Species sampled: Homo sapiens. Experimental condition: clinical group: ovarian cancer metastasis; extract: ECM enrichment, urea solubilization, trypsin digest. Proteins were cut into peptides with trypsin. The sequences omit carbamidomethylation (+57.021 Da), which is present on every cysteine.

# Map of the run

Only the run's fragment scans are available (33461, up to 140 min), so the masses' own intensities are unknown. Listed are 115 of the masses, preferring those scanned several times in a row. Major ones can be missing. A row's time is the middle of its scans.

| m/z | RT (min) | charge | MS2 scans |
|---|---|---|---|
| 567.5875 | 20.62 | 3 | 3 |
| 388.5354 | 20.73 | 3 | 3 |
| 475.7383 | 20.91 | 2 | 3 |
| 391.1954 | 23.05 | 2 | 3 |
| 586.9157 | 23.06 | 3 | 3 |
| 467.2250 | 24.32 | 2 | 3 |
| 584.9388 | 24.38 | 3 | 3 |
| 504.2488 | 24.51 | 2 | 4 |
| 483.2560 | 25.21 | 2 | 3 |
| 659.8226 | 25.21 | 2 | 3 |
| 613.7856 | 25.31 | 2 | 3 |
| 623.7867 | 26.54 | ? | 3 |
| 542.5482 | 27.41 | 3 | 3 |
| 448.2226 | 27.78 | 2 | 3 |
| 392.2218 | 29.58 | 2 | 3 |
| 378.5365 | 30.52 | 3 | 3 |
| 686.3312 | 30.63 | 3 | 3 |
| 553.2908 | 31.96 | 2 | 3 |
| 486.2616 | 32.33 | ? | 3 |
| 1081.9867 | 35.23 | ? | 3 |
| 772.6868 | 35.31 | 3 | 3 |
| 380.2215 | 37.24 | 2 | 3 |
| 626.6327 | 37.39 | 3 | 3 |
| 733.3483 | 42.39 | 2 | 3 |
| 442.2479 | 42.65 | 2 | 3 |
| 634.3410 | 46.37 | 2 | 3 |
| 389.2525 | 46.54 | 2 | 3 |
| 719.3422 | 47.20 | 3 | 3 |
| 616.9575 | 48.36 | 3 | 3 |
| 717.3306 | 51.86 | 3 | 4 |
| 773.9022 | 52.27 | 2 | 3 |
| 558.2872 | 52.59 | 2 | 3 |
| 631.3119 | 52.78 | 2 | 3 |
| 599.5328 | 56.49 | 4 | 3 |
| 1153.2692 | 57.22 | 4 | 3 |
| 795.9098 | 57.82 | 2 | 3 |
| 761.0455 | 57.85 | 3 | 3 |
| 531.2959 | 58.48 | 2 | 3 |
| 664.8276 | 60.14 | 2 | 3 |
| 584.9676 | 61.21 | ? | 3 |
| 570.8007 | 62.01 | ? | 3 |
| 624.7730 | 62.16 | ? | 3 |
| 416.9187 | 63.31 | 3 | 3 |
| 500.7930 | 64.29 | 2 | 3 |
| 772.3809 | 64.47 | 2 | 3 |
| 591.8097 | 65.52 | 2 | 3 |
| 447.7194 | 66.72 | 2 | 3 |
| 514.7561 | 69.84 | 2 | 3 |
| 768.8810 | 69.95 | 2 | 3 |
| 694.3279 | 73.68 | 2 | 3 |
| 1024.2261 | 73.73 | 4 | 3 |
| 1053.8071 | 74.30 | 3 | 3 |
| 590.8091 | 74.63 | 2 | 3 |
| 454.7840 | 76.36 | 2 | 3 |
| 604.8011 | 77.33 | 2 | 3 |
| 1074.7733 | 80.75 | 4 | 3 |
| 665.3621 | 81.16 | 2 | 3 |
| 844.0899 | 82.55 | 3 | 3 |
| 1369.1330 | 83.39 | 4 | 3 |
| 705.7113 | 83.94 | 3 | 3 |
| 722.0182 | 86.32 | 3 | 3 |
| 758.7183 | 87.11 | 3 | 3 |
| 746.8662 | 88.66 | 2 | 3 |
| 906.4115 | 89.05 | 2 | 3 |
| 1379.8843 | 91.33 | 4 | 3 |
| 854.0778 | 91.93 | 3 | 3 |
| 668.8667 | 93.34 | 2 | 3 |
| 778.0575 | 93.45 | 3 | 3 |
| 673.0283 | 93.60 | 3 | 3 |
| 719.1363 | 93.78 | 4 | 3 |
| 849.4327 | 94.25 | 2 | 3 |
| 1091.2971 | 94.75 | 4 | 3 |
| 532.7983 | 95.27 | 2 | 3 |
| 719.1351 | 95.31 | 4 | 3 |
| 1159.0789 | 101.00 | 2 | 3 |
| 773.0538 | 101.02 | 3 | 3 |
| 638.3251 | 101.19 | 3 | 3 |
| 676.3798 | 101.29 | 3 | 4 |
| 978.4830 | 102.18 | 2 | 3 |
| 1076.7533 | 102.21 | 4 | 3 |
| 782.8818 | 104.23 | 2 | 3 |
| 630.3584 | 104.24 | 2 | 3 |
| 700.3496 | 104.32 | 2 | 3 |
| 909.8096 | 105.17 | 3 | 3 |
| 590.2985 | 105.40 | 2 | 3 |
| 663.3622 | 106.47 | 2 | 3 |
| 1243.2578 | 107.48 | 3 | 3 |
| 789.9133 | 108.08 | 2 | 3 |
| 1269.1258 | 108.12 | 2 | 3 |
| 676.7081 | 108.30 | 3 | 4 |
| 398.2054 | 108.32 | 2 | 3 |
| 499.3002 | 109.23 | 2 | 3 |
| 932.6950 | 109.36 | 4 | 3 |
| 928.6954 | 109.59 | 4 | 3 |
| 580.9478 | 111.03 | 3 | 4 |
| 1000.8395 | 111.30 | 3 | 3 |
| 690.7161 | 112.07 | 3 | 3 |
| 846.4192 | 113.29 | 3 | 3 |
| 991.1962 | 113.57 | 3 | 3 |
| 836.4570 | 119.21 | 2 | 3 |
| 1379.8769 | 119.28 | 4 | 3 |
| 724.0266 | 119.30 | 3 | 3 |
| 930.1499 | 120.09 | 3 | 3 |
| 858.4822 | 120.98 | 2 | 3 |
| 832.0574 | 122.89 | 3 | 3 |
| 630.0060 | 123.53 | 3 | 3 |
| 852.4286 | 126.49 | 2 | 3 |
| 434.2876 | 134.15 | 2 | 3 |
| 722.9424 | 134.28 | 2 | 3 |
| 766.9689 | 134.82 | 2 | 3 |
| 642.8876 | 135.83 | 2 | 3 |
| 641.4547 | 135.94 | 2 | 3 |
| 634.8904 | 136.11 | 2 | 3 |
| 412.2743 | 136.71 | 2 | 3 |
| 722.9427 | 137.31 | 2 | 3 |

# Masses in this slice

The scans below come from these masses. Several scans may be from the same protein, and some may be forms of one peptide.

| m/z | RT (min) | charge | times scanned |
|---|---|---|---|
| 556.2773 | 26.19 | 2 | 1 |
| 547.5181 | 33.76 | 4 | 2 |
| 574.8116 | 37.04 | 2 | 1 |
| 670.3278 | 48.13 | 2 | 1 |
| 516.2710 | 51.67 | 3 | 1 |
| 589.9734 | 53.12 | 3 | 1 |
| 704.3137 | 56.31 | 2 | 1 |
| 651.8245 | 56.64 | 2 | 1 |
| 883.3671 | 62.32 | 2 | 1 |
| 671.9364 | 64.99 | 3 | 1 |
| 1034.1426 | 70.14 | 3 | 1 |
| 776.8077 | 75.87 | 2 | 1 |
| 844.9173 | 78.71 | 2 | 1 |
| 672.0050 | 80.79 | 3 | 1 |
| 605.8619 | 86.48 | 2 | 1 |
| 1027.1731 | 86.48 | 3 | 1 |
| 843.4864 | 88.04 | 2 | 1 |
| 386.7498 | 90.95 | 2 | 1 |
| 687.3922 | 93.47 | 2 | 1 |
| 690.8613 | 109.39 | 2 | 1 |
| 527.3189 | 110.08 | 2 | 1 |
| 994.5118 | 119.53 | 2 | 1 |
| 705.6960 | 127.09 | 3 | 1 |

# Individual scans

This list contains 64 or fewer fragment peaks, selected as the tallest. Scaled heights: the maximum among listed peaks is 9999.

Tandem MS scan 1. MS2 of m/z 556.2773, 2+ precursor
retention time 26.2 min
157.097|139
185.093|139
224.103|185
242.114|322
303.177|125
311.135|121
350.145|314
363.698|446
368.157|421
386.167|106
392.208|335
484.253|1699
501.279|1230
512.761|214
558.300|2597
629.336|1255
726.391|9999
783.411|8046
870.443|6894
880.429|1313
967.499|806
Rank 1: SGPSGPAGPTGAR (confidence 99%)
Source protein: Collagen alpha-1(I) chain (COL1A1, P02452)
Ions assigned:
157.097|139 <int PS-CO>
185.093|139 <int PS>
224.103|185 <b3-H2O>
242.114|322 <b3>
303.177|125 <y3>
311.135|121 <b4-H2O>
350.145|314 <unassigned>
363.698|446 <y8++>
368.157|421 <b5-H2O>
386.167|106 <b5>
392.208|335 <y9++>
484.253|1699 <y11++>
501.279|1230 <y5>
512.761|214 <y12++>
558.300|2597 <y6>
629.336|1255 <y7>
726.391|9999 <y8>
783.411|8046 <y9>
870.443|6894 <y10>
880.429|1313 <unassigned>
967.499|806 <y11>

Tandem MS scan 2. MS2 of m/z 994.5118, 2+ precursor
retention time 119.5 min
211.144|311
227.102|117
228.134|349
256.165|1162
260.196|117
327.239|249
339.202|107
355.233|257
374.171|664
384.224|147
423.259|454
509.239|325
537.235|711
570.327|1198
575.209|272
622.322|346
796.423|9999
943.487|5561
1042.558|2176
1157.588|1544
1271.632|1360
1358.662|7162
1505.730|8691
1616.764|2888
Rank 1: VGVVQFSNDVFPEFYLK (confidence 99%)
Source protein: Collagen alpha-3(VI) chain (COL6A3, P12111)
Ions assigned:
211.144|311 <unassigned>
227.102|117 <int PE>
228.134|349 <int VQ>
256.165|1162 <b3>
260.196|117 <y2>
327.239|249 <a4>
339.202|107 <unassigned>
355.233|257 <b4>
374.171|664 <int FPE>
384.224|147 <int GVVQ>
423.259|454 <y3>
509.239|325 <unassigned>
537.235|711 <int PEFY>
570.327|1198 <y4>
575.209|272 <unassigned>
622.322|346 <unassigned>
796.423|9999 <y6>
943.487|5561 <y7>
1042.558|2176 <y8>
1157.588|1544 <y9>
1271.632|1360 <y10>
1358.662|7162 <y11>
1505.730|8691 <y12>
1616.764|2888 <y13-NH3>

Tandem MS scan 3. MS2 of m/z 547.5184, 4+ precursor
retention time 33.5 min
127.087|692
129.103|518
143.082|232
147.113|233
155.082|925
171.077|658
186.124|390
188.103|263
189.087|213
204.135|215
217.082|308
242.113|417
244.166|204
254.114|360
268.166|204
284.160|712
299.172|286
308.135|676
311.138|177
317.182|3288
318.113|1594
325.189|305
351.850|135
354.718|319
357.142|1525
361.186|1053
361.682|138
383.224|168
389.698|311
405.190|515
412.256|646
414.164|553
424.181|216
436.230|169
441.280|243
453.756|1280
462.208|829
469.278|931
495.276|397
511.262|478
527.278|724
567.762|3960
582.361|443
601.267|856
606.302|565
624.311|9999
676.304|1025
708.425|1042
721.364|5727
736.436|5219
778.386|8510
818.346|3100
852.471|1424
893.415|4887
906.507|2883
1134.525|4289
Rank 1: GPLGKP(ox)GLP(ox)GM(ox)P(ox)GADGPP(ox)GHP(ox)GK (confidence 70%) or GP(ox)LGKPGLP(ox)GM(ox)P(ox)GADGPP(ox)GHP(ox)GK (confidence 5%)
Same sequence; the site is what is uncertain.
Source protein: Collagen alpha-1(V) chain (COL5A1, P20908), if the peptide is right
Ions assigned, taking the likeliest candidate:
127.087|692 <a2>
129.103|518 <y1-H2O>
143.082|232 <int P(ox)G-CO>
147.113|233 <y1>
155.082|925 <b2>
171.077|658 <int P(ox)G>
186.124|390 <y2-H2O>
188.103|263 <unassigned>
189.087|213 <unassigned>
204.135|215 <y2>
217.082|308 <unassigned>
242.113|417 <int P(ox)GA>
244.166|204 <unassigned>
254.114|360 <unassigned>
268.166|204 <b3>
284.160|712 <int P(ox)GL>
299.172|286 <y3-H2O>
308.135|676 <int P(ox)GH>
311.138|177 <unassigned>
317.182|3288 <y3>
318.113|1594 <int P(ox)GM(ox)>
325.189|305 <b4>
351.850|135 <unassigned>
354.718|319 <unassigned>
357.142|1525 <int P(ox)GAD>
361.186|1053 <y7++>
361.682|138 <unassigned>
383.224|168 <unassigned>
389.698|311 <y8++>
405.190|515 <int PP(ox)GH>
412.256|646 <int LGKP(ox)>
414.164|553 <int P(ox)GADG>
424.181|216 <unassigned>
436.230|169 <y4-H2O>
441.280|243 <unassigned>
453.756|1280 <b10++>
462.208|829 <unassigned>
469.278|931 <unassigned>
495.276|397 <unassigned>
511.262|478 <y5>
527.278|724 <b11++>
567.762|3960 <y12++>
582.361|443 <unassigned>
601.267|856 <int P(ox)GLP(ox)GM(ox)>
606.302|565 <unassigned>
624.311|9999 <y6>
676.304|1025 <unassigned>
708.425|1042 <unassigned>
721.364|5727 <y7>
736.436|5219 <b8>
778.386|8510 <y8>
818.346|3100 <unassigned>
852.471|1424 <unassigned>
893.415|4887 <y9>
906.507|2883 <b10>
1134.525|4289 <y12>

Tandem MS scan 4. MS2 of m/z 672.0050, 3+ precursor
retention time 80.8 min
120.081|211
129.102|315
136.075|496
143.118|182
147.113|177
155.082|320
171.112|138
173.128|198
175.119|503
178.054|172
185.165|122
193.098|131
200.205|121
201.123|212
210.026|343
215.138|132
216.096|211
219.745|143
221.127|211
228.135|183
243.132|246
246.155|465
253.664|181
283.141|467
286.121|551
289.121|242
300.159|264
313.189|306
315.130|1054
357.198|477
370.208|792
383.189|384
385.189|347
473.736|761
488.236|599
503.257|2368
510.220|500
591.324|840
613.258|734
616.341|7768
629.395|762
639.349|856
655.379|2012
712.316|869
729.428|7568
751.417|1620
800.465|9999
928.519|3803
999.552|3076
Rank 1: GPMVSAQESQAQAILQQ(deam)AR (confidence 55%) or GPMVSAQESQAQAILQ(deam)QAR (confidence 40%)
Same sequence; the site is what is uncertain.
Source protein: Collagen alpha-1(V) chain (COL5A1, P20908)
Ions assigned, taking the likeliest candidate:
120.081|211 <unassigned>
129.102|315 <unassigned>
136.075|496 <unassigned>
143.118|182 <unassigned>
147.113|177 <unassigned>
155.082|320 <b2>
171.112|138 <unassigned>
173.128|198 <unassigned>
175.119|503 <y1>
178.054|172 <unassigned>
185.165|122 <unassigned>
193.098|131 <unassigned>
200.205|121 <unassigned>
201.123|212 <unassigned>
210.026|343 <unassigned>
215.138|132 <unassigned>
216.096|211 <int SQ>
219.745|143 <unassigned>
221.127|211 <unassigned>
228.135|183 <unassigned>
243.132|246 <unassigned>
246.155|465 <y2>
253.664|181 <unassigned>
283.141|467 <unassigned>
286.121|551 <b3>
289.121|242 <unassigned>
300.159|264 <y5-NH3++>
313.189|306 <int QAI>
315.130|1054 <unassigned>
357.198|477 <a4>
370.208|792 <unassigned>
383.189|384 <unassigned>
385.189|347 <b4>
473.736|761 <unassigned>
488.236|599 <unassigned>
503.257|2368 <y4>
510.220|500 <unassigned>
591.324|840 <unassigned>
613.258|734 <unassigned>
616.341|7768 <y5>
629.395|762 <unassigned>
639.349|856 <unassigned>
655.379|2012 <unassigned>
712.316|869 <unassigned>
729.428|7568 <y6>
751.417|1620 <unassigned>
800.465|9999 <y7>
928.519|3803 <y8>
999.552|3076 <y9>

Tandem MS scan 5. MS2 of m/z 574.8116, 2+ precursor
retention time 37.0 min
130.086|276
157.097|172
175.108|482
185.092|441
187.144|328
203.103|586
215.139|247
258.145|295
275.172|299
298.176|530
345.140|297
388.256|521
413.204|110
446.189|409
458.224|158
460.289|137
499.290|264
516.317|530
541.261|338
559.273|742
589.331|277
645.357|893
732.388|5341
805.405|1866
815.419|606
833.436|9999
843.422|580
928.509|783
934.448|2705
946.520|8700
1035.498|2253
Rank 1: TTLTSEQIQK (confidence 99%)
Source protein: Collagen alpha-3(VI) chain (COL6A3, P12111)
Ions assigned:
130.086|276 <y1-NH3>
157.097|172 <unassigned>
175.108|482 <a2>
185.092|441 <b2-H2O>
187.144|328 <int TL-CO>
203.103|586 <b2>
215.139|247 <int TL>
258.145|295 <y2-NH3>
275.172|299 <y2>
298.176|530 <b3-H2O>
345.140|297 <int SEQ>
388.256|521 <y3>
413.204|110 <unassigned>
446.189|409 <int TSEQ>
458.224|158 <int SEQI>
460.289|137 <unassigned>
499.290|264 <y4-NH3>
516.317|530 <y4>
541.261|338 <unassigned>
559.273|742 <unassigned>
589.331|277 <unassigned>
645.357|893 <y5>
732.388|5341 <y6>
805.405|1866 <unassigned>
815.419|606 <y7-H2O>
833.436|9999 <y7>
843.422|580 <unassigned>
928.509|783 <y8-H2O>
934.448|2705 <unassigned>
946.520|8700 <y8>
1035.498|2253 <unassigned>

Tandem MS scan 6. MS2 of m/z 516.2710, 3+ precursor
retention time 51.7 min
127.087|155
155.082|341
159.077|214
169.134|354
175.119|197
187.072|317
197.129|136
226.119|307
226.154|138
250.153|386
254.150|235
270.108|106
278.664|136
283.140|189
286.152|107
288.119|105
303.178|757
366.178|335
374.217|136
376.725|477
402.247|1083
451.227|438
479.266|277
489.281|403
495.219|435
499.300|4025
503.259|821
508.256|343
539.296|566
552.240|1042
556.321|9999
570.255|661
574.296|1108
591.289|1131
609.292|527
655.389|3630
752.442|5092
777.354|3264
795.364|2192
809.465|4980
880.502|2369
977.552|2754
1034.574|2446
Rank 1: GETGPAGPAGPVGPVGAR (confidence 99%)
Source protein: Collagen alpha-1(I) chain (COL1A1, P02452)
Ions assigned:
127.087|155 <int GP-CO>
155.082|341 <int GP>
159.077|214 <a2>
169.134|354 <int PV-CO>
175.119|197 <y1>
187.072|317 <b2>
197.129|136 <int PV>
226.119|307 <int GPA>
226.154|138 <unassigned>
250.153|386 <y5++>
254.150|235 <int GPV>
270.108|106 <b3-H2O>
278.664|136 <y6++>
283.140|189 <int GPAG>
286.152|107 <y3-NH3>
288.119|105 <b3>
303.178|757 <y3>
366.178|335 <unassigned>
374.217|136 <unassigned>
376.725|477 <y8++>
402.247|1083 <y4>
451.227|438 <unassigned>
479.266|277 <unassigned>
489.281|403 <y11++>
495.219|435 <b6-H2O>
499.300|4025 <y5>
503.259|821 <unassigned>
508.256|343 <unassigned>
539.296|566 <y6-NH3>
552.240|1042 <b7-H2O>
556.321|9999 <y6>
570.255|661 <b7>
574.296|1108 <unassigned>
591.289|1131 <unassigned>
609.292|527 <unassigned>
655.389|3630 <y7>
752.442|5092 <y8>
777.354|3264 <b10-H2O>
795.364|2192 <b10>
809.465|4980 <y9>
880.502|2369 <y10>
977.552|2754 <y11>
1034.574|2446 <y12>

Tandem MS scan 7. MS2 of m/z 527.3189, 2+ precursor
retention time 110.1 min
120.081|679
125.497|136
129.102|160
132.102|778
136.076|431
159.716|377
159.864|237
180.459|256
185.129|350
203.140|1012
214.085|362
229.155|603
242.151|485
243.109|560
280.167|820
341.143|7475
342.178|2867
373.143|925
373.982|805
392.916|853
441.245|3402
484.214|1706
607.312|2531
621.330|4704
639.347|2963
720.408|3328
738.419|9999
Rank 1: QNVVPTVLAL (confidence 99%)
Source protein: Collagen alpha-2(VI) chain (COL6A2, P12110)
Ions assigned:
120.081|679 <unassigned>
125.497|136 <unassigned>
129.102|160 <unassigned>
132.102|778 <y1>
136.076|431 <unassigned>
159.716|377 <unassigned>
159.864|237 <unassigned>
180.459|256 <unassigned>
185.129|350 <y2-H2O>
203.140|1012 <y2>
214.085|362 <unassigned>
229.155|603 <unassigned>
242.151|485 <unassigned>
243.109|560 <b2>
280.167|820 <unassigned>
341.143|7475 <unassigned>
342.178|2867 <b3>
373.143|925 <unassigned>
373.982|805 <unassigned>
392.916|853 <unassigned>
441.245|3402 <b4>
484.214|1706 <unassigned>
607.312|2531 <unassigned>
621.330|4704 <b6-H2O>
639.347|2963 <b6>
720.408|3328 <b7-H2O>
738.419|9999 <b7>

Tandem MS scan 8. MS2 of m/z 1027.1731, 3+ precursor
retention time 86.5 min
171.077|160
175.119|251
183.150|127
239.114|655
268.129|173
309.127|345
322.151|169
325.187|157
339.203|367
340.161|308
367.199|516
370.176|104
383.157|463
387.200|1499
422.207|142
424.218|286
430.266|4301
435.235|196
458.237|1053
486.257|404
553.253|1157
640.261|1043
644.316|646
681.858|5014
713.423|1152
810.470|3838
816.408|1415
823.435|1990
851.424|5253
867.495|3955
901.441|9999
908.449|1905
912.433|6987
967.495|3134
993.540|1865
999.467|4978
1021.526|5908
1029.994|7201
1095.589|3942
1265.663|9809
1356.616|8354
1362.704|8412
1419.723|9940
Rank 1: GIP(ox)GPVGEQGLP(ox)GSP(ox)GPDGPP(ox)GPMGPP(ox)GLP(ox)GLK (confidence 25%) or GIPGP(ox)VGEQGLP(ox)GSP(ox)GPDGPP(ox)GPMGPP(ox)GLP(ox)GLK (confidence 10%)
Same sequence; the site is what is uncertain.
Source protein: Collagen alpha-1(V) chain (COL5A1, P20908), if the peptide is right
Ions assigned, taking the likeliest candidate:
171.077|160 <int P(ox)G>
175.119|251 <unassigned>
183.150|127 <unassigned>
239.114|655 <unassigned>
268.129|173 <int P(ox)GP>
309.127|345 <unassigned>
322.151|169 <unassigned>
325.187|157 <unassigned>
339.203|367 <unassigned>
340.161|308 <unassigned>
367.199|516 <int P(ox)GPV>
370.176|104 <unassigned>
383.157|463 <int P(ox)GPD>
387.200|1499 <unassigned>
422.207|142 <unassigned>
424.218|286 <int P(ox)GPVG>
430.266|4301 <y4>
435.235|196 <unassigned>
458.237|1053 <unassigned>
486.257|404 <unassigned>
553.253|1157 <unassigned>
640.261|1043 <unassigned>
644.316|646 <unassigned>
681.858|5014 <y14++>
713.423|1152 <y7>
810.470|3838 <y8>
816.408|1415 <y17++>
823.435|1990 <a9>
851.424|5253 <b9>
867.495|3955 <y9>
901.441|9999 <y19++>
908.449|1905 <b10>
912.433|6987 <unassigned>
967.495|3134 <unassigned>
993.540|1865 <a11>
999.467|4978 <unassigned>
1021.526|5908 <b11>
1029.994|7201 <y22++>
1095.589|3942 <y11>
1265.663|9809 <y13>
1356.616|8354 <unassigned>
1362.704|8412 <y14>
1419.723|9940 <y15>

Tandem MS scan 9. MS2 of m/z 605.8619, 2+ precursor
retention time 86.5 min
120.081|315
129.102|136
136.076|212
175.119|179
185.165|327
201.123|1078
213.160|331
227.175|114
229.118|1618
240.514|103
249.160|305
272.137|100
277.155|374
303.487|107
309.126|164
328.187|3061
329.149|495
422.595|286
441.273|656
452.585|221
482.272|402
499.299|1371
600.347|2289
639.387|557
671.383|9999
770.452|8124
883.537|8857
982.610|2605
Rank 1: DIVLVATPLNR (confidence 99%)
Source protein: Prenylcysteine oxidase 1 (PCYOX1, Q9UHG3)
Ions assigned:
120.081|315 <unassigned>
129.102|136 <unassigned>
136.076|212 <unassigned>
175.119|179 <y1>
185.165|327 <int IV-CO>
201.123|1078 <a2>
213.160|331 <int IV>
227.175|114 <unassigned>
229.118|1618 <b2>
240.514|103 <unassigned>
249.160|305 <unassigned>
272.137|100 <y2-NH3>
277.155|374 <unassigned>
303.487|107 <unassigned>
309.126|164 <unassigned>
328.187|3061 <b3>
329.149|495 <unassigned>
422.595|286 <unassigned>
441.273|656 <b4>
452.585|221 <unassigned>
482.272|402 <y4-NH3>
499.299|1371 <y4>
600.347|2289 <y5>
639.387|557 <unassigned>
671.383|9999 <y6>
770.452|8124 <y7>
883.537|8857 <y8>
982.610|2605 <y9>

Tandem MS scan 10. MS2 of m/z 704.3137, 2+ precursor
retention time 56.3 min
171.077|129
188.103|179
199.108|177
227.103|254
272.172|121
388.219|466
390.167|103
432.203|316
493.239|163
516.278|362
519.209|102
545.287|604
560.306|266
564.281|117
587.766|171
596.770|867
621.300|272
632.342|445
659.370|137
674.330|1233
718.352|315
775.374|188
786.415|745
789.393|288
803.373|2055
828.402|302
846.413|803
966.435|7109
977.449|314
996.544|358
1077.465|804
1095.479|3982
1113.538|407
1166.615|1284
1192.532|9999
Rank 1: NTPEYEELCPR (confidence 99%)
Source protein: Fibrillin-1 (FBN1, P35555)
Ions assigned:
171.077|129 <unassigned>
188.103|179 <a2>
199.108|177 <int TP>
227.103|254 <int PE>
272.172|121 <y2>
388.219|466 <unassigned>
390.167|103 <int PEY>
432.203|316 <y3>
493.239|163 <unassigned>
516.278|362 <unassigned>
519.209|102 <int PEYE>
545.287|604 <y4>
560.306|266 <unassigned>
564.281|117 <unassigned>
587.766|171 <y9-H2O++>
596.770|867 <y9++>
621.300|272 <unassigned>
632.342|445 <unassigned>
659.370|137 <unassigned>
674.330|1233 <y5>
718.352|315 <unassigned>
775.374|188 <unassigned>
786.415|745 <unassigned>
789.393|288 <unassigned>
803.373|2055 <y6>
828.402|302 <unassigned>
846.413|803 <unassigned>
966.435|7109 <y7>
977.449|314 <unassigned>
996.544|358 <unassigned>
1077.465|804 <y8-H2O>
1095.479|3982 <y8>
1113.538|407 <unassigned>
1166.615|1284 <unassigned>
1192.532|9999 <y9>

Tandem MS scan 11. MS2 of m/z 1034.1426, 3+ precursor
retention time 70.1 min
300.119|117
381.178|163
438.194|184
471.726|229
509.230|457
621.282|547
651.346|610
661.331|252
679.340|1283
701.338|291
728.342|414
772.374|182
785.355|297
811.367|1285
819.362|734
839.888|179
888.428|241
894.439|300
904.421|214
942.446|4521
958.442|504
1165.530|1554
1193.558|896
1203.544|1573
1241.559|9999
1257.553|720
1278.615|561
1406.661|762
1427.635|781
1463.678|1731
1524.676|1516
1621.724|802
Rank 1: GLP(ox)GPP(ox)GAP(ox)GPQGFQGP(ox)PGEP(ox)GEP(ox)GASGPMGPR (confidence 15%) or GLP(ox)GPP(ox)GAP(ox)GPQGFQGPP(ox)GEP(ox)GEP(ox)GASGPMGPR (confidence 15%)
Same sequence; the site is what is uncertain.
Source protein: Collagen alpha-1(I) chain (COL1A1, P02452), if the peptide is right
Ions assigned, taking the likeliest candidate:
300.119|117 <int GEP(ox)>
381.178|163 <int P(ox)GPP(ox)>
438.194|184 <int P(ox)GPP(ox)G>
471.726|229 <y10++>
509.230|457 <unassigned>
621.282|547 <y13++>
651.346|610 <a8>
661.331|252 <b8-H2O>
679.340|1283 <b8>
701.338|291 <y7>
728.342|414 <unassigned>
772.374|182 <y8>
785.355|297 <unassigned>
811.367|1285 <unassigned>
819.362|734 <y17++>
839.888|179 <unassigned>
888.428|241 <unassigned>
894.439|300 <unassigned>
904.421|214 <unassigned>
942.446|4521 <y10>
958.442|504 <unassigned>
1165.530|1554 <unassigned>
1193.558|896 <unassigned>
1203.544|1573 <unassigned>
1241.559|9999 <y13>
1257.553|720 <unassigned>
1278.615|561 <b14>
1406.661|762 <b15>
1427.635|781 <y15>
1463.678|1731 <b16>
1524.676|1516 <y16>
1621.724|802 <unassigned>

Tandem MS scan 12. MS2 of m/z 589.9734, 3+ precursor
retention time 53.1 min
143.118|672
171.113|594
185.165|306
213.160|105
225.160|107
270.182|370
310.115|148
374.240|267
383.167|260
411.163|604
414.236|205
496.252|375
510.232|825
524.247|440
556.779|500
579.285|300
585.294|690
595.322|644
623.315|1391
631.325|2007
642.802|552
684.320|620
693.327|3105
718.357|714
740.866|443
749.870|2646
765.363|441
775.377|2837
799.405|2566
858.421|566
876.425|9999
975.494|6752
Rank 1: AVVITDGHVTGSPCGGIK (confidence 99%)
Source protein: Collagen alpha-2(VI) chain (COL6A2, P12110)
Ions assigned:
143.118|672 <a2>
171.113|594 <b2>
185.165|306 <int VI-CO>
213.160|105 <int VI>
225.160|107 <unassigned>
270.182|370 <b3>
310.115|148 <int DGH>
374.240|267 <y4>
383.167|260 <unassigned>
411.163|604 <int TDGH>
414.236|205 <unassigned>
496.252|375 <unassigned>
510.232|825 <unassigned>
524.247|440 <unassigned>
556.779|500 <y11++>
579.285|300 <unassigned>
585.294|690 <y12++>
595.322|644 <unassigned>
623.315|1391 <unassigned>
631.325|2007 <y6>
642.802|552 <y13++>
684.320|620 <y14-H2O++>
693.327|3105 <y14++>
718.357|714 <y7>
740.866|443 <y15-H2O++>
749.870|2646 <y15++>
765.363|441 <unassigned>
775.377|2837 <y8>
799.405|2566 <y16++>
858.421|566 <y9-H2O>
876.425|9999 <y9>
975.494|6752 <y10>

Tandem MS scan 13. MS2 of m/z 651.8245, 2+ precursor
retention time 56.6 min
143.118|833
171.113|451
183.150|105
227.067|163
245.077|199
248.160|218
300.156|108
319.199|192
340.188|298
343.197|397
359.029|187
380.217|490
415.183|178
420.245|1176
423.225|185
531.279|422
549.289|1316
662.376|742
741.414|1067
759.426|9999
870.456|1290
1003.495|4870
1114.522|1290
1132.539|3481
Rank 1: GLEDEPLETATK (confidence 99%)
Source protein: Erlin-2 (ERLIN2, O94905)
Ions assigned:
143.118|833 <a2>
171.113|451 <b2>
183.150|105 <unassigned>
227.067|163 <int ED-H2O>
245.077|199 <int ED>
248.160|218 <y2>
300.156|108 <b3>
319.199|192 <y3>
340.188|298 <int EPL>
343.197|397 <unassigned>
359.029|187 <unassigned>
380.217|490 <y7++>
415.183|178 <b4>
420.245|1176 <y4>
423.225|185 <unassigned>
531.279|422 <y5-H2O>
549.289|1316 <y5>
662.376|742 <y6>
741.414|1067 <y7-H2O>
759.426|9999 <y7>
870.456|1290 <y8-H2O>
1003.495|4870 <y9>
1114.522|1290 <y10-H2O>
1132.539|3481 <y10>

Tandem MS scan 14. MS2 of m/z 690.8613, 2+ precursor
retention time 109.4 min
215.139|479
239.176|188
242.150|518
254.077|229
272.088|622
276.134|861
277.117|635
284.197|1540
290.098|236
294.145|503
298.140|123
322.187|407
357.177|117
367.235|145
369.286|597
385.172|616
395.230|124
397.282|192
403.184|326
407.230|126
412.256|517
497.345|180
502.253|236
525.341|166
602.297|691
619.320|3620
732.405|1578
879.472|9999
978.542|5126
Rank 1: DSSLVFIPAEFR (confidence 99%)
Source protein: Collagen alpha-3(VI) chain (COL6A3, P12111)
Ions assigned:
215.139|479 <unassigned>
239.176|188 <unassigned>
242.150|518 <unassigned>
254.077|229 <unassigned>
272.088|622 <b3-H2O>
276.134|861 <unassigned>
277.117|635 <int EF>
284.197|1540 <unassigned>
290.098|236 <b3>
294.145|503 <unassigned>
298.140|123 <int PAE>
322.187|407 <y2>
357.177|117 <unassigned>
367.235|145 <unassigned>
369.286|597 <unassigned>
385.172|616 <b4-H2O>
395.230|124 <unassigned>
397.282|192 <unassigned>
403.184|326 <b4>
407.230|126 <unassigned>
412.256|517 <unassigned>
497.345|180 <unassigned>
502.253|236 <b5>
525.341|166 <unassigned>
602.297|691 <y5-NH3>
619.320|3620 <y5>
732.405|1578 <y6>
879.472|9999 <y7>
978.542|5126 <y8>

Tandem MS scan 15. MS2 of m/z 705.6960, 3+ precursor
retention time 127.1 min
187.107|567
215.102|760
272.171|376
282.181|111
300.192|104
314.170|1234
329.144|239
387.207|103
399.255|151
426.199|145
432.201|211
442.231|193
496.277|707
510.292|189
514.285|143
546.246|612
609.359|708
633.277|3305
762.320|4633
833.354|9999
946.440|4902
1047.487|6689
Rank 1: DVVLSIVNDLTIAESNCPR (confidence 99%)
Source protein: Collagen alpha-3(VI) chain (COL6A3, P12111)
Ions assigned:
187.107|567 <a2>
215.102|760 <b2>
272.171|376 <y2>
282.181|111 <int VLS-H2O>
300.192|104 <int VLS>
314.170|1234 <b3>
329.144|239 <int VND>
387.207|103 <unassigned>
399.255|151 <unassigned>
426.199|145 <unassigned>
432.201|211 <y3>
442.231|193 <int IVND>
496.277|707 <b5-H2O>
510.292|189 <unassigned>
514.285|143 <b5>
546.246|612 <y4>
609.359|708 <b6-H2O>
633.277|3305 <y5>
762.320|4633 <y6>
833.354|9999 <y7>
946.440|4902 <y8>
1047.487|6689 <y9>

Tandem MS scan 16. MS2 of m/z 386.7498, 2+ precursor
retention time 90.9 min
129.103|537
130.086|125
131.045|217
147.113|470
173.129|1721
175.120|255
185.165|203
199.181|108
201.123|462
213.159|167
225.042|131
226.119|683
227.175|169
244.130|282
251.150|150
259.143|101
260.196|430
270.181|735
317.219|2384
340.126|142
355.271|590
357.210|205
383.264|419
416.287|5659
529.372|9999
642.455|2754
Rank 1: (carb)-SLIVGLK (confidence 85%)
Source protein: Protein-glutamine gamma-glutamyltransferase 2 (TGM2, P21980)
Ions assigned:
129.103|537 <y1-H2O>
130.086|125 <y1-NH3>
131.045|217 <b1>
147.113|470 <y1>
173.129|1721 <unassigned>
175.120|255 <unassigned>
185.165|203 <int IV-CO>
199.181|108 <int LI-CO>
201.123|462 <unassigned>
213.159|167 <int IV>
225.042|131 <unassigned>
226.119|683 <b2-H2O>
227.175|169 <int LI>
244.130|282 <b2>
251.150|150 <unassigned>
259.143|101 <unassigned>
260.196|430 <y2>
270.181|735 <int IVG>
317.219|2384 <y3>
340.126|142 <unassigned>
355.271|590 <unassigned>
357.210|205 <b3>
383.264|419 <int LIVG>
416.287|5659 <y4>
529.372|9999 <y5>
642.455|2754 <y6>

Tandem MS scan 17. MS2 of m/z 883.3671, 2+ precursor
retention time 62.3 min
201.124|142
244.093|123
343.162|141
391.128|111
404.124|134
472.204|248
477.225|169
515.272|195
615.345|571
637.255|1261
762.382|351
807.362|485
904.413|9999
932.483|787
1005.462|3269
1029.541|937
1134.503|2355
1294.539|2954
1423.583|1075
Rank 1: DINECETPGICMNGR (confidence 99%)
Source protein: Fibrillin-1 (FBN1, P35555)
Ions assigned:
201.124|142 <a2>
244.093|123 <int NE>
343.162|141 <b3>
391.128|111 <int CET>
404.124|134 <int NEC>
472.204|248 <b4>
477.225|169 <y4>
515.272|195 <unassigned>
615.345|571 <unassigned>
637.255|1261 <y5>
762.382|351 <unassigned>
807.362|485 <y7>
904.413|9999 <y8>
932.483|787 <unassigned>
1005.462|3269 <y9>
1029.541|937 <unassigned>
1134.503|2355 <y10>
1294.539|2954 <y11>
1423.583|1075 <y12>

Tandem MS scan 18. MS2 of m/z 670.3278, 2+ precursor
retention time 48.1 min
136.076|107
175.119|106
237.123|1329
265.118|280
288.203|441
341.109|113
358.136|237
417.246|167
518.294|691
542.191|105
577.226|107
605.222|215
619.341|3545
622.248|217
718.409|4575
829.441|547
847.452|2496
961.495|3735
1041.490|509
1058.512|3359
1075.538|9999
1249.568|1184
Rank 1: TYNNEVTTEIR (confidence 99%)
Source protein: Collagen alpha-3(VI) chain (COL6A3, P12111)
Ions assigned:
136.076|107 <immonium Y>
175.119|106 <y1>
237.123|1329 <a2>
265.118|280 <b2>
288.203|441 <y2>
341.109|113 <unassigned>
358.136|237 <int NNE>
417.246|167 <y3>
518.294|691 <y4>
542.191|105 <unassigned>
577.226|107 <unassigned>
605.222|215 <b5-NH3>
619.341|3545 <y5>
622.248|217 <b5>
718.409|4575 <y6>
829.441|547 <y7-H2O>
847.452|2496 <y7>
961.495|3735 <y8>
1041.490|509 <unassigned>
1058.512|3359 <y9-NH3>
1075.538|9999 <y9>
1249.568|1184 <unassigned>

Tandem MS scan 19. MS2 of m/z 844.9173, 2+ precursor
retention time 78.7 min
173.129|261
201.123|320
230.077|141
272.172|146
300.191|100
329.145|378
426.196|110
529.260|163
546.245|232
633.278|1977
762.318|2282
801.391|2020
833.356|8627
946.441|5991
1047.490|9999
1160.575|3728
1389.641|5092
Against scan 15, this peptide measures about 426.25 Da lighter. The peaks in common include scan 15's y2, y4, y5, y6, y7, y8 and y9.
Rank 1: SIVNDLTIAESNCPR (confidence 99%)
Source protein: Collagen alpha-3(VI) chain (COL6A3, P12111)
Ions assigned:
173.129|261 <a2>
201.123|320 <b2>
230.077|141 <int ND>
272.172|146 <y2>
300.191|100 <b3>
329.145|378 <int VND>
426.196|110 <unassigned>
529.260|163 <b5>
546.245|232 <y4>
633.278|1977 <y5>
762.318|2282 <y6>
801.391|2020 <unassigned>
833.356|8627 <y7>
946.441|5991 <y8>
1047.490|9999 <y9>
1160.575|3728 <y10>
1389.641|5092 <y12>

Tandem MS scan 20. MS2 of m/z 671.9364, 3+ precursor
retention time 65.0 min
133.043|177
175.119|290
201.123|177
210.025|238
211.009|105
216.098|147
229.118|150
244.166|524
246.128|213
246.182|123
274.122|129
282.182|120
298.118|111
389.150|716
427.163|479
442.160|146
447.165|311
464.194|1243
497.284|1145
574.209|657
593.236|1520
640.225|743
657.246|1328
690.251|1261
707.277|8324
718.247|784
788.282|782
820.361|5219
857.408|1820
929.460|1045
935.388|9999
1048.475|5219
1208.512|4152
Rank 1: TNDDQTMCLDINECER (confidence 99%)
Source protein: Fibrillin-1 (FBN1, P35555)
Ions assigned:
133.043|177 <immonium C(cam)>
175.119|290 <y1>
201.123|177 <int LD-CO>
210.025|238 <unassigned>
211.009|105 <unassigned>
216.098|147 <b2>
229.118|150 <int LD>
244.166|524 <unassigned>
246.128|213 <int CL-CO>
246.182|123 <unassigned>
274.122|129 <int CL>
282.182|120 <unassigned>
298.118|111 <unassigned>
389.150|716 <int CLD>
427.163|479 <unassigned>
442.160|146 <unassigned>
447.165|311 <y3-NH3>
464.194|1243 <y3>
497.284|1145 <unassigned>
574.209|657 <b5>
593.236|1520 <y4>
640.225|743 <unassigned>
657.246|1328 <b6-H2O>
690.251|1261 <y5-NH3>
707.277|8324 <y5>
718.247|784 <unassigned>
788.282|782 <b7-H2O>
820.361|5219 <y6>
857.408|1820 <unassigned>
929.460|1045 <unassigned>
935.388|9999 <y7>
1048.475|5219 <y8>
1208.512|4152 <y9>

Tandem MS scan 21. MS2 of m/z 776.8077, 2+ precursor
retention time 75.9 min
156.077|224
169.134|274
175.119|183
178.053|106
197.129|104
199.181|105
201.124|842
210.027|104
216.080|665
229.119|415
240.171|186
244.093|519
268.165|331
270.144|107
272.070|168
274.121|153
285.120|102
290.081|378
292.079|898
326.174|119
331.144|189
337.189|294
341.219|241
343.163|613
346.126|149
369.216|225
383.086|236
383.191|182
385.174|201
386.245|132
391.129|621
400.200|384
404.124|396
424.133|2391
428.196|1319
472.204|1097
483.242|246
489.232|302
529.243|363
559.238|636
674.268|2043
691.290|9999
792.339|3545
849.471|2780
Relative to scan 17, this peptide measures about 213.12 Da lighter. Recurring here: that scan's b3 and b4. Shifted by that mass: scan 17's y5 to 424.13 (y3 here), y8 to 691.29 (y6 here), y9 to 792.34 (y7 here).
Rank 1: DINECETPGICMN (confidence 99%)
Source protein: Fibrillin-1 (FBN1, P35555)
Ions assigned:
156.077|224 <unassigned>
169.134|274 <unassigned>
175.119|183 <unassigned>
178.053|106 <unassigned>
197.129|104 <unassigned>
199.181|105 <unassigned>
201.124|842 <a2>
210.027|104 <unassigned>
216.080|665 <unassigned>
229.119|415 <b2>
240.171|186 <unassigned>
244.093|519 <int NE>
268.165|331 <int PGI>
270.144|107 <unassigned>
272.070|168 <int EC-H2O>
274.121|153 <int IC>
285.120|102 <unassigned>
290.081|378 <int EC>
292.079|898 <int CM>
326.174|119 <unassigned>
331.144|189 <int GIC>
337.189|294 <unassigned>
341.219|241 <unassigned>
343.163|613 <b3>
346.126|149 <unassigned>
369.216|225 <int TPGI>
383.086|236 <unassigned>
383.191|182 <unassigned>
385.174|201 <int ETPG>
386.245|132 <unassigned>
391.129|621 <int CET>
400.200|384 <unassigned>
404.124|396 <int NEC>
424.133|2391 <y3>
428.196|1319 <int PGIC>
472.204|1097 <b4>
483.242|246 <unassigned>
489.232|302 <unassigned>
529.243|363 <unassigned>
559.238|636 <int PGICM>
674.268|2043 <y6-NH3>
691.290|9999 <y6>
792.339|3545 <y7>
849.471|2780 <unassigned>

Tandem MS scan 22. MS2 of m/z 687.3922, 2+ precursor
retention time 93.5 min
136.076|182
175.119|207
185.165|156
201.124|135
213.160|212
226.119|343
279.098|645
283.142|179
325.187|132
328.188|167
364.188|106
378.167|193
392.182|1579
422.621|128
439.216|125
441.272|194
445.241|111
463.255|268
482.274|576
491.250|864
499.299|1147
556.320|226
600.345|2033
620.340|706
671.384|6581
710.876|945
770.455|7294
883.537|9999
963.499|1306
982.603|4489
Compared with scan 9, this peptide measures about 163.06 Da heavier. Recurring here: that scan's y1, y4, y5, y6, y7, y8 and y9. Shifted by that mass: that scan's b2 to 392.18 (b3 here), b3 to 491.25 (b4 here).
Rank 1: YDIVLVATPLNR (confidence 99%)
Source protein: Prenylcysteine oxidase 1 (PCYOX1, Q9UHG3)
Ions assigned:
136.076|182 <immonium Y>
175.119|207 <y1>
185.165|156 <int IV-CO>
201.124|135 <unassigned>
213.160|212 <int IV>
226.119|343 <unassigned>
279.098|645 <b2>
283.142|179 <unassigned>
325.187|132 <int PLN>
328.188|167 <int DIV>
364.188|106 <a3>
378.167|193 <unassigned>
392.182|1579 <b3>
422.621|128 <unassigned>
439.216|125 <unassigned>
441.272|194 <int DIVL>
445.241|111 <unassigned>
463.255|268 <a4>
482.274|576 <y4-NH3>
491.250|864 <b4>
499.299|1147 <y4>
556.320|226 <unassigned>
600.345|2033 <y5>
620.340|706 <unassigned>
671.384|6581 <y6>
710.876|945 <unassigned>
770.455|7294 <y7>
883.537|9999 <y8>
963.499|1306 <unassigned>
982.603|4489 <y9>

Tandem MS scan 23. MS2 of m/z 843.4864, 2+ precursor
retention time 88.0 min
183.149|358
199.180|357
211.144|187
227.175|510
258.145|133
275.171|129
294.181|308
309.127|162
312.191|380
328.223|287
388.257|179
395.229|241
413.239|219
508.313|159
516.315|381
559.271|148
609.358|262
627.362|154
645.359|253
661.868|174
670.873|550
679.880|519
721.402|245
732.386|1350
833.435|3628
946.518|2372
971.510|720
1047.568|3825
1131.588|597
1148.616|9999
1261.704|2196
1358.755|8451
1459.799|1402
Relative to scan 5, the neutral mass is about 537.35 Da heavier. The peaks in common include that scan's y2, y3, y4, y5, y6, y7 and y8.
Rank 1: LLTPITTLTSEQIQK (confidence 99%)
Source protein: Collagen alpha-3(VI) chain (COL6A3, P12111)
Ions assigned:
183.149|358 <int PI-CO>
199.180|357 <a2>
211.144|187 <int PI>
227.175|510 <b2>
258.145|133 <y2-NH3>
275.171|129 <y2>
294.181|308 <int LTP-H2O>
309.127|162 <unassigned>
312.191|380 <int LTP>
328.223|287 <b3>
388.257|179 <y3>
395.229|241 <unassigned>
413.239|219 <int TPIT>
508.313|159 <unassigned>
516.315|381 <y4>
559.271|148 <unassigned>
609.358|262 <unassigned>
627.362|154 <unassigned>
645.359|253 <y5>
661.868|174 <unassigned>
670.873|550 <y12-H2O++>
679.880|519 <y12++>
721.402|245 <y13-H2O++>
732.386|1350 <y6>
833.435|3628 <y7>
946.518|2372 <y8>
971.510|720 <unassigned>
1047.568|3825 <y9>
1131.588|597 <y10-NH3>
1148.616|9999 <y10>
1261.704|2196 <y11>
1358.755|8451 <y12>
1459.799|1402 <y13>

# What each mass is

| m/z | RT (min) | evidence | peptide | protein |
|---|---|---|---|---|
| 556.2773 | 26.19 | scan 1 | SGPSGPAGPTGAR | COL1A1 |
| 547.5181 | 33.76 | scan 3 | GPLGKP(ox)GLP(ox)GM(ox)P(ox)GADGPP(ox)GHP(ox)GK (uncertain) | COL5A1, if the peptide is right |
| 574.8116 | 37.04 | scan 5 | TTLTSEQIQK | COL6A3 |
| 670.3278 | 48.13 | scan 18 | TYNNEVTTEIR | COL6A3 |
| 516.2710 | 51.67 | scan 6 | GETGPAGPAGPVGPVGAR | COL1A1 |
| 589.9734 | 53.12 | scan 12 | AVVITDGHVTGSPCGGIK | COL6A2 |
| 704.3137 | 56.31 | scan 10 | NTPEYEELCPR | FBN1 |
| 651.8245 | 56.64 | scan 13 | GLEDEPLETATK | ERLIN2 |
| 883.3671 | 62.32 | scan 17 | DINECETPGICMNGR | FBN1 |
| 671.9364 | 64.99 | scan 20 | TNDDQTMCLDINECER | FBN1 |
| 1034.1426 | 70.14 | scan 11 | GLP(ox)GPP(ox)GAP(ox)GPQGFQGP(ox)PGEP(ox)GEP(ox)GASGPMGPR (only a guess) | COL1A1, if the peptide is right |
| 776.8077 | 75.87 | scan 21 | DINECETPGICMN | FBN1 |
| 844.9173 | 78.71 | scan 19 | SIVNDLTIAESNCPR | COL6A3 |
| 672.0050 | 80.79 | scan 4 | GPMVSAQESQAQAILQQ(deam)AR (site uncertain) | COL5A1 |
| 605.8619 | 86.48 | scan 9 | DIVLVATPLNR | PCYOX1 |
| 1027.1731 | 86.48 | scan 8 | GIP(ox)GPVGEQGLP(ox)GSP(ox)GPDGPP(ox)GPMGPP(ox)GLP(ox)GLK (only a guess) | COL5A1, if the peptide is right |
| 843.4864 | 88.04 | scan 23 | LLTPITTLTSEQIQK | COL6A3 |
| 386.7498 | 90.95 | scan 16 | (carb)-SLIVGLK | TGM2 |
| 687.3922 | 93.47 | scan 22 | YDIVLVATPLNR | PCYOX1 |
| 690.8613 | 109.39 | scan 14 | DSSLVFIPAEFR | COL6A3 |
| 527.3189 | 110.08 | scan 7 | QNVVPTVLAL | COL6A2 |
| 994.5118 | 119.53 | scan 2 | VGVVQFSNDVFPEFYLK | COL6A3 |
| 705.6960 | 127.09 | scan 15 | DVVLSIVNDLTIAESNCPR | COL6A3 |

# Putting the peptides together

- Scans 1 and 6: 2 peptides of Collagen alpha-1(I) chain (COL1A1, P02452). These scans cover residues 784-796 and 1067-1084 of its 1464 residues. Scan 11 may belong here too.
- Scans 2, 5, 14, 15, 18, 19 and 23: 7 peptides of Collagen alpha-3(VI) chain (COL6A3, P12111). These scans cover residues 598-609, 1404-1418, 1475-1491, 2423-2441 and 2449-2459 of its 3177 residues.
- Scans 7 and 12: 2 peptides of Collagen alpha-2(VI) chain (COL6A2, P12110). These scans cover residues 157-174 and 967-976 of its 1019 residues.
- Scans 9 and 22: 2 peptides of Prenylcysteine oxidase 1 (PCYOX1, Q9UHG3). These scans cover residues 308-319 of its 505 residues.
- Scans 10, 17, 20 and 21: 4 peptides of Fibrillin-1 (FBN1, P35555). These scans cover residues 613-627, 1000-1010 and 1882-1897 of its 2871 residues.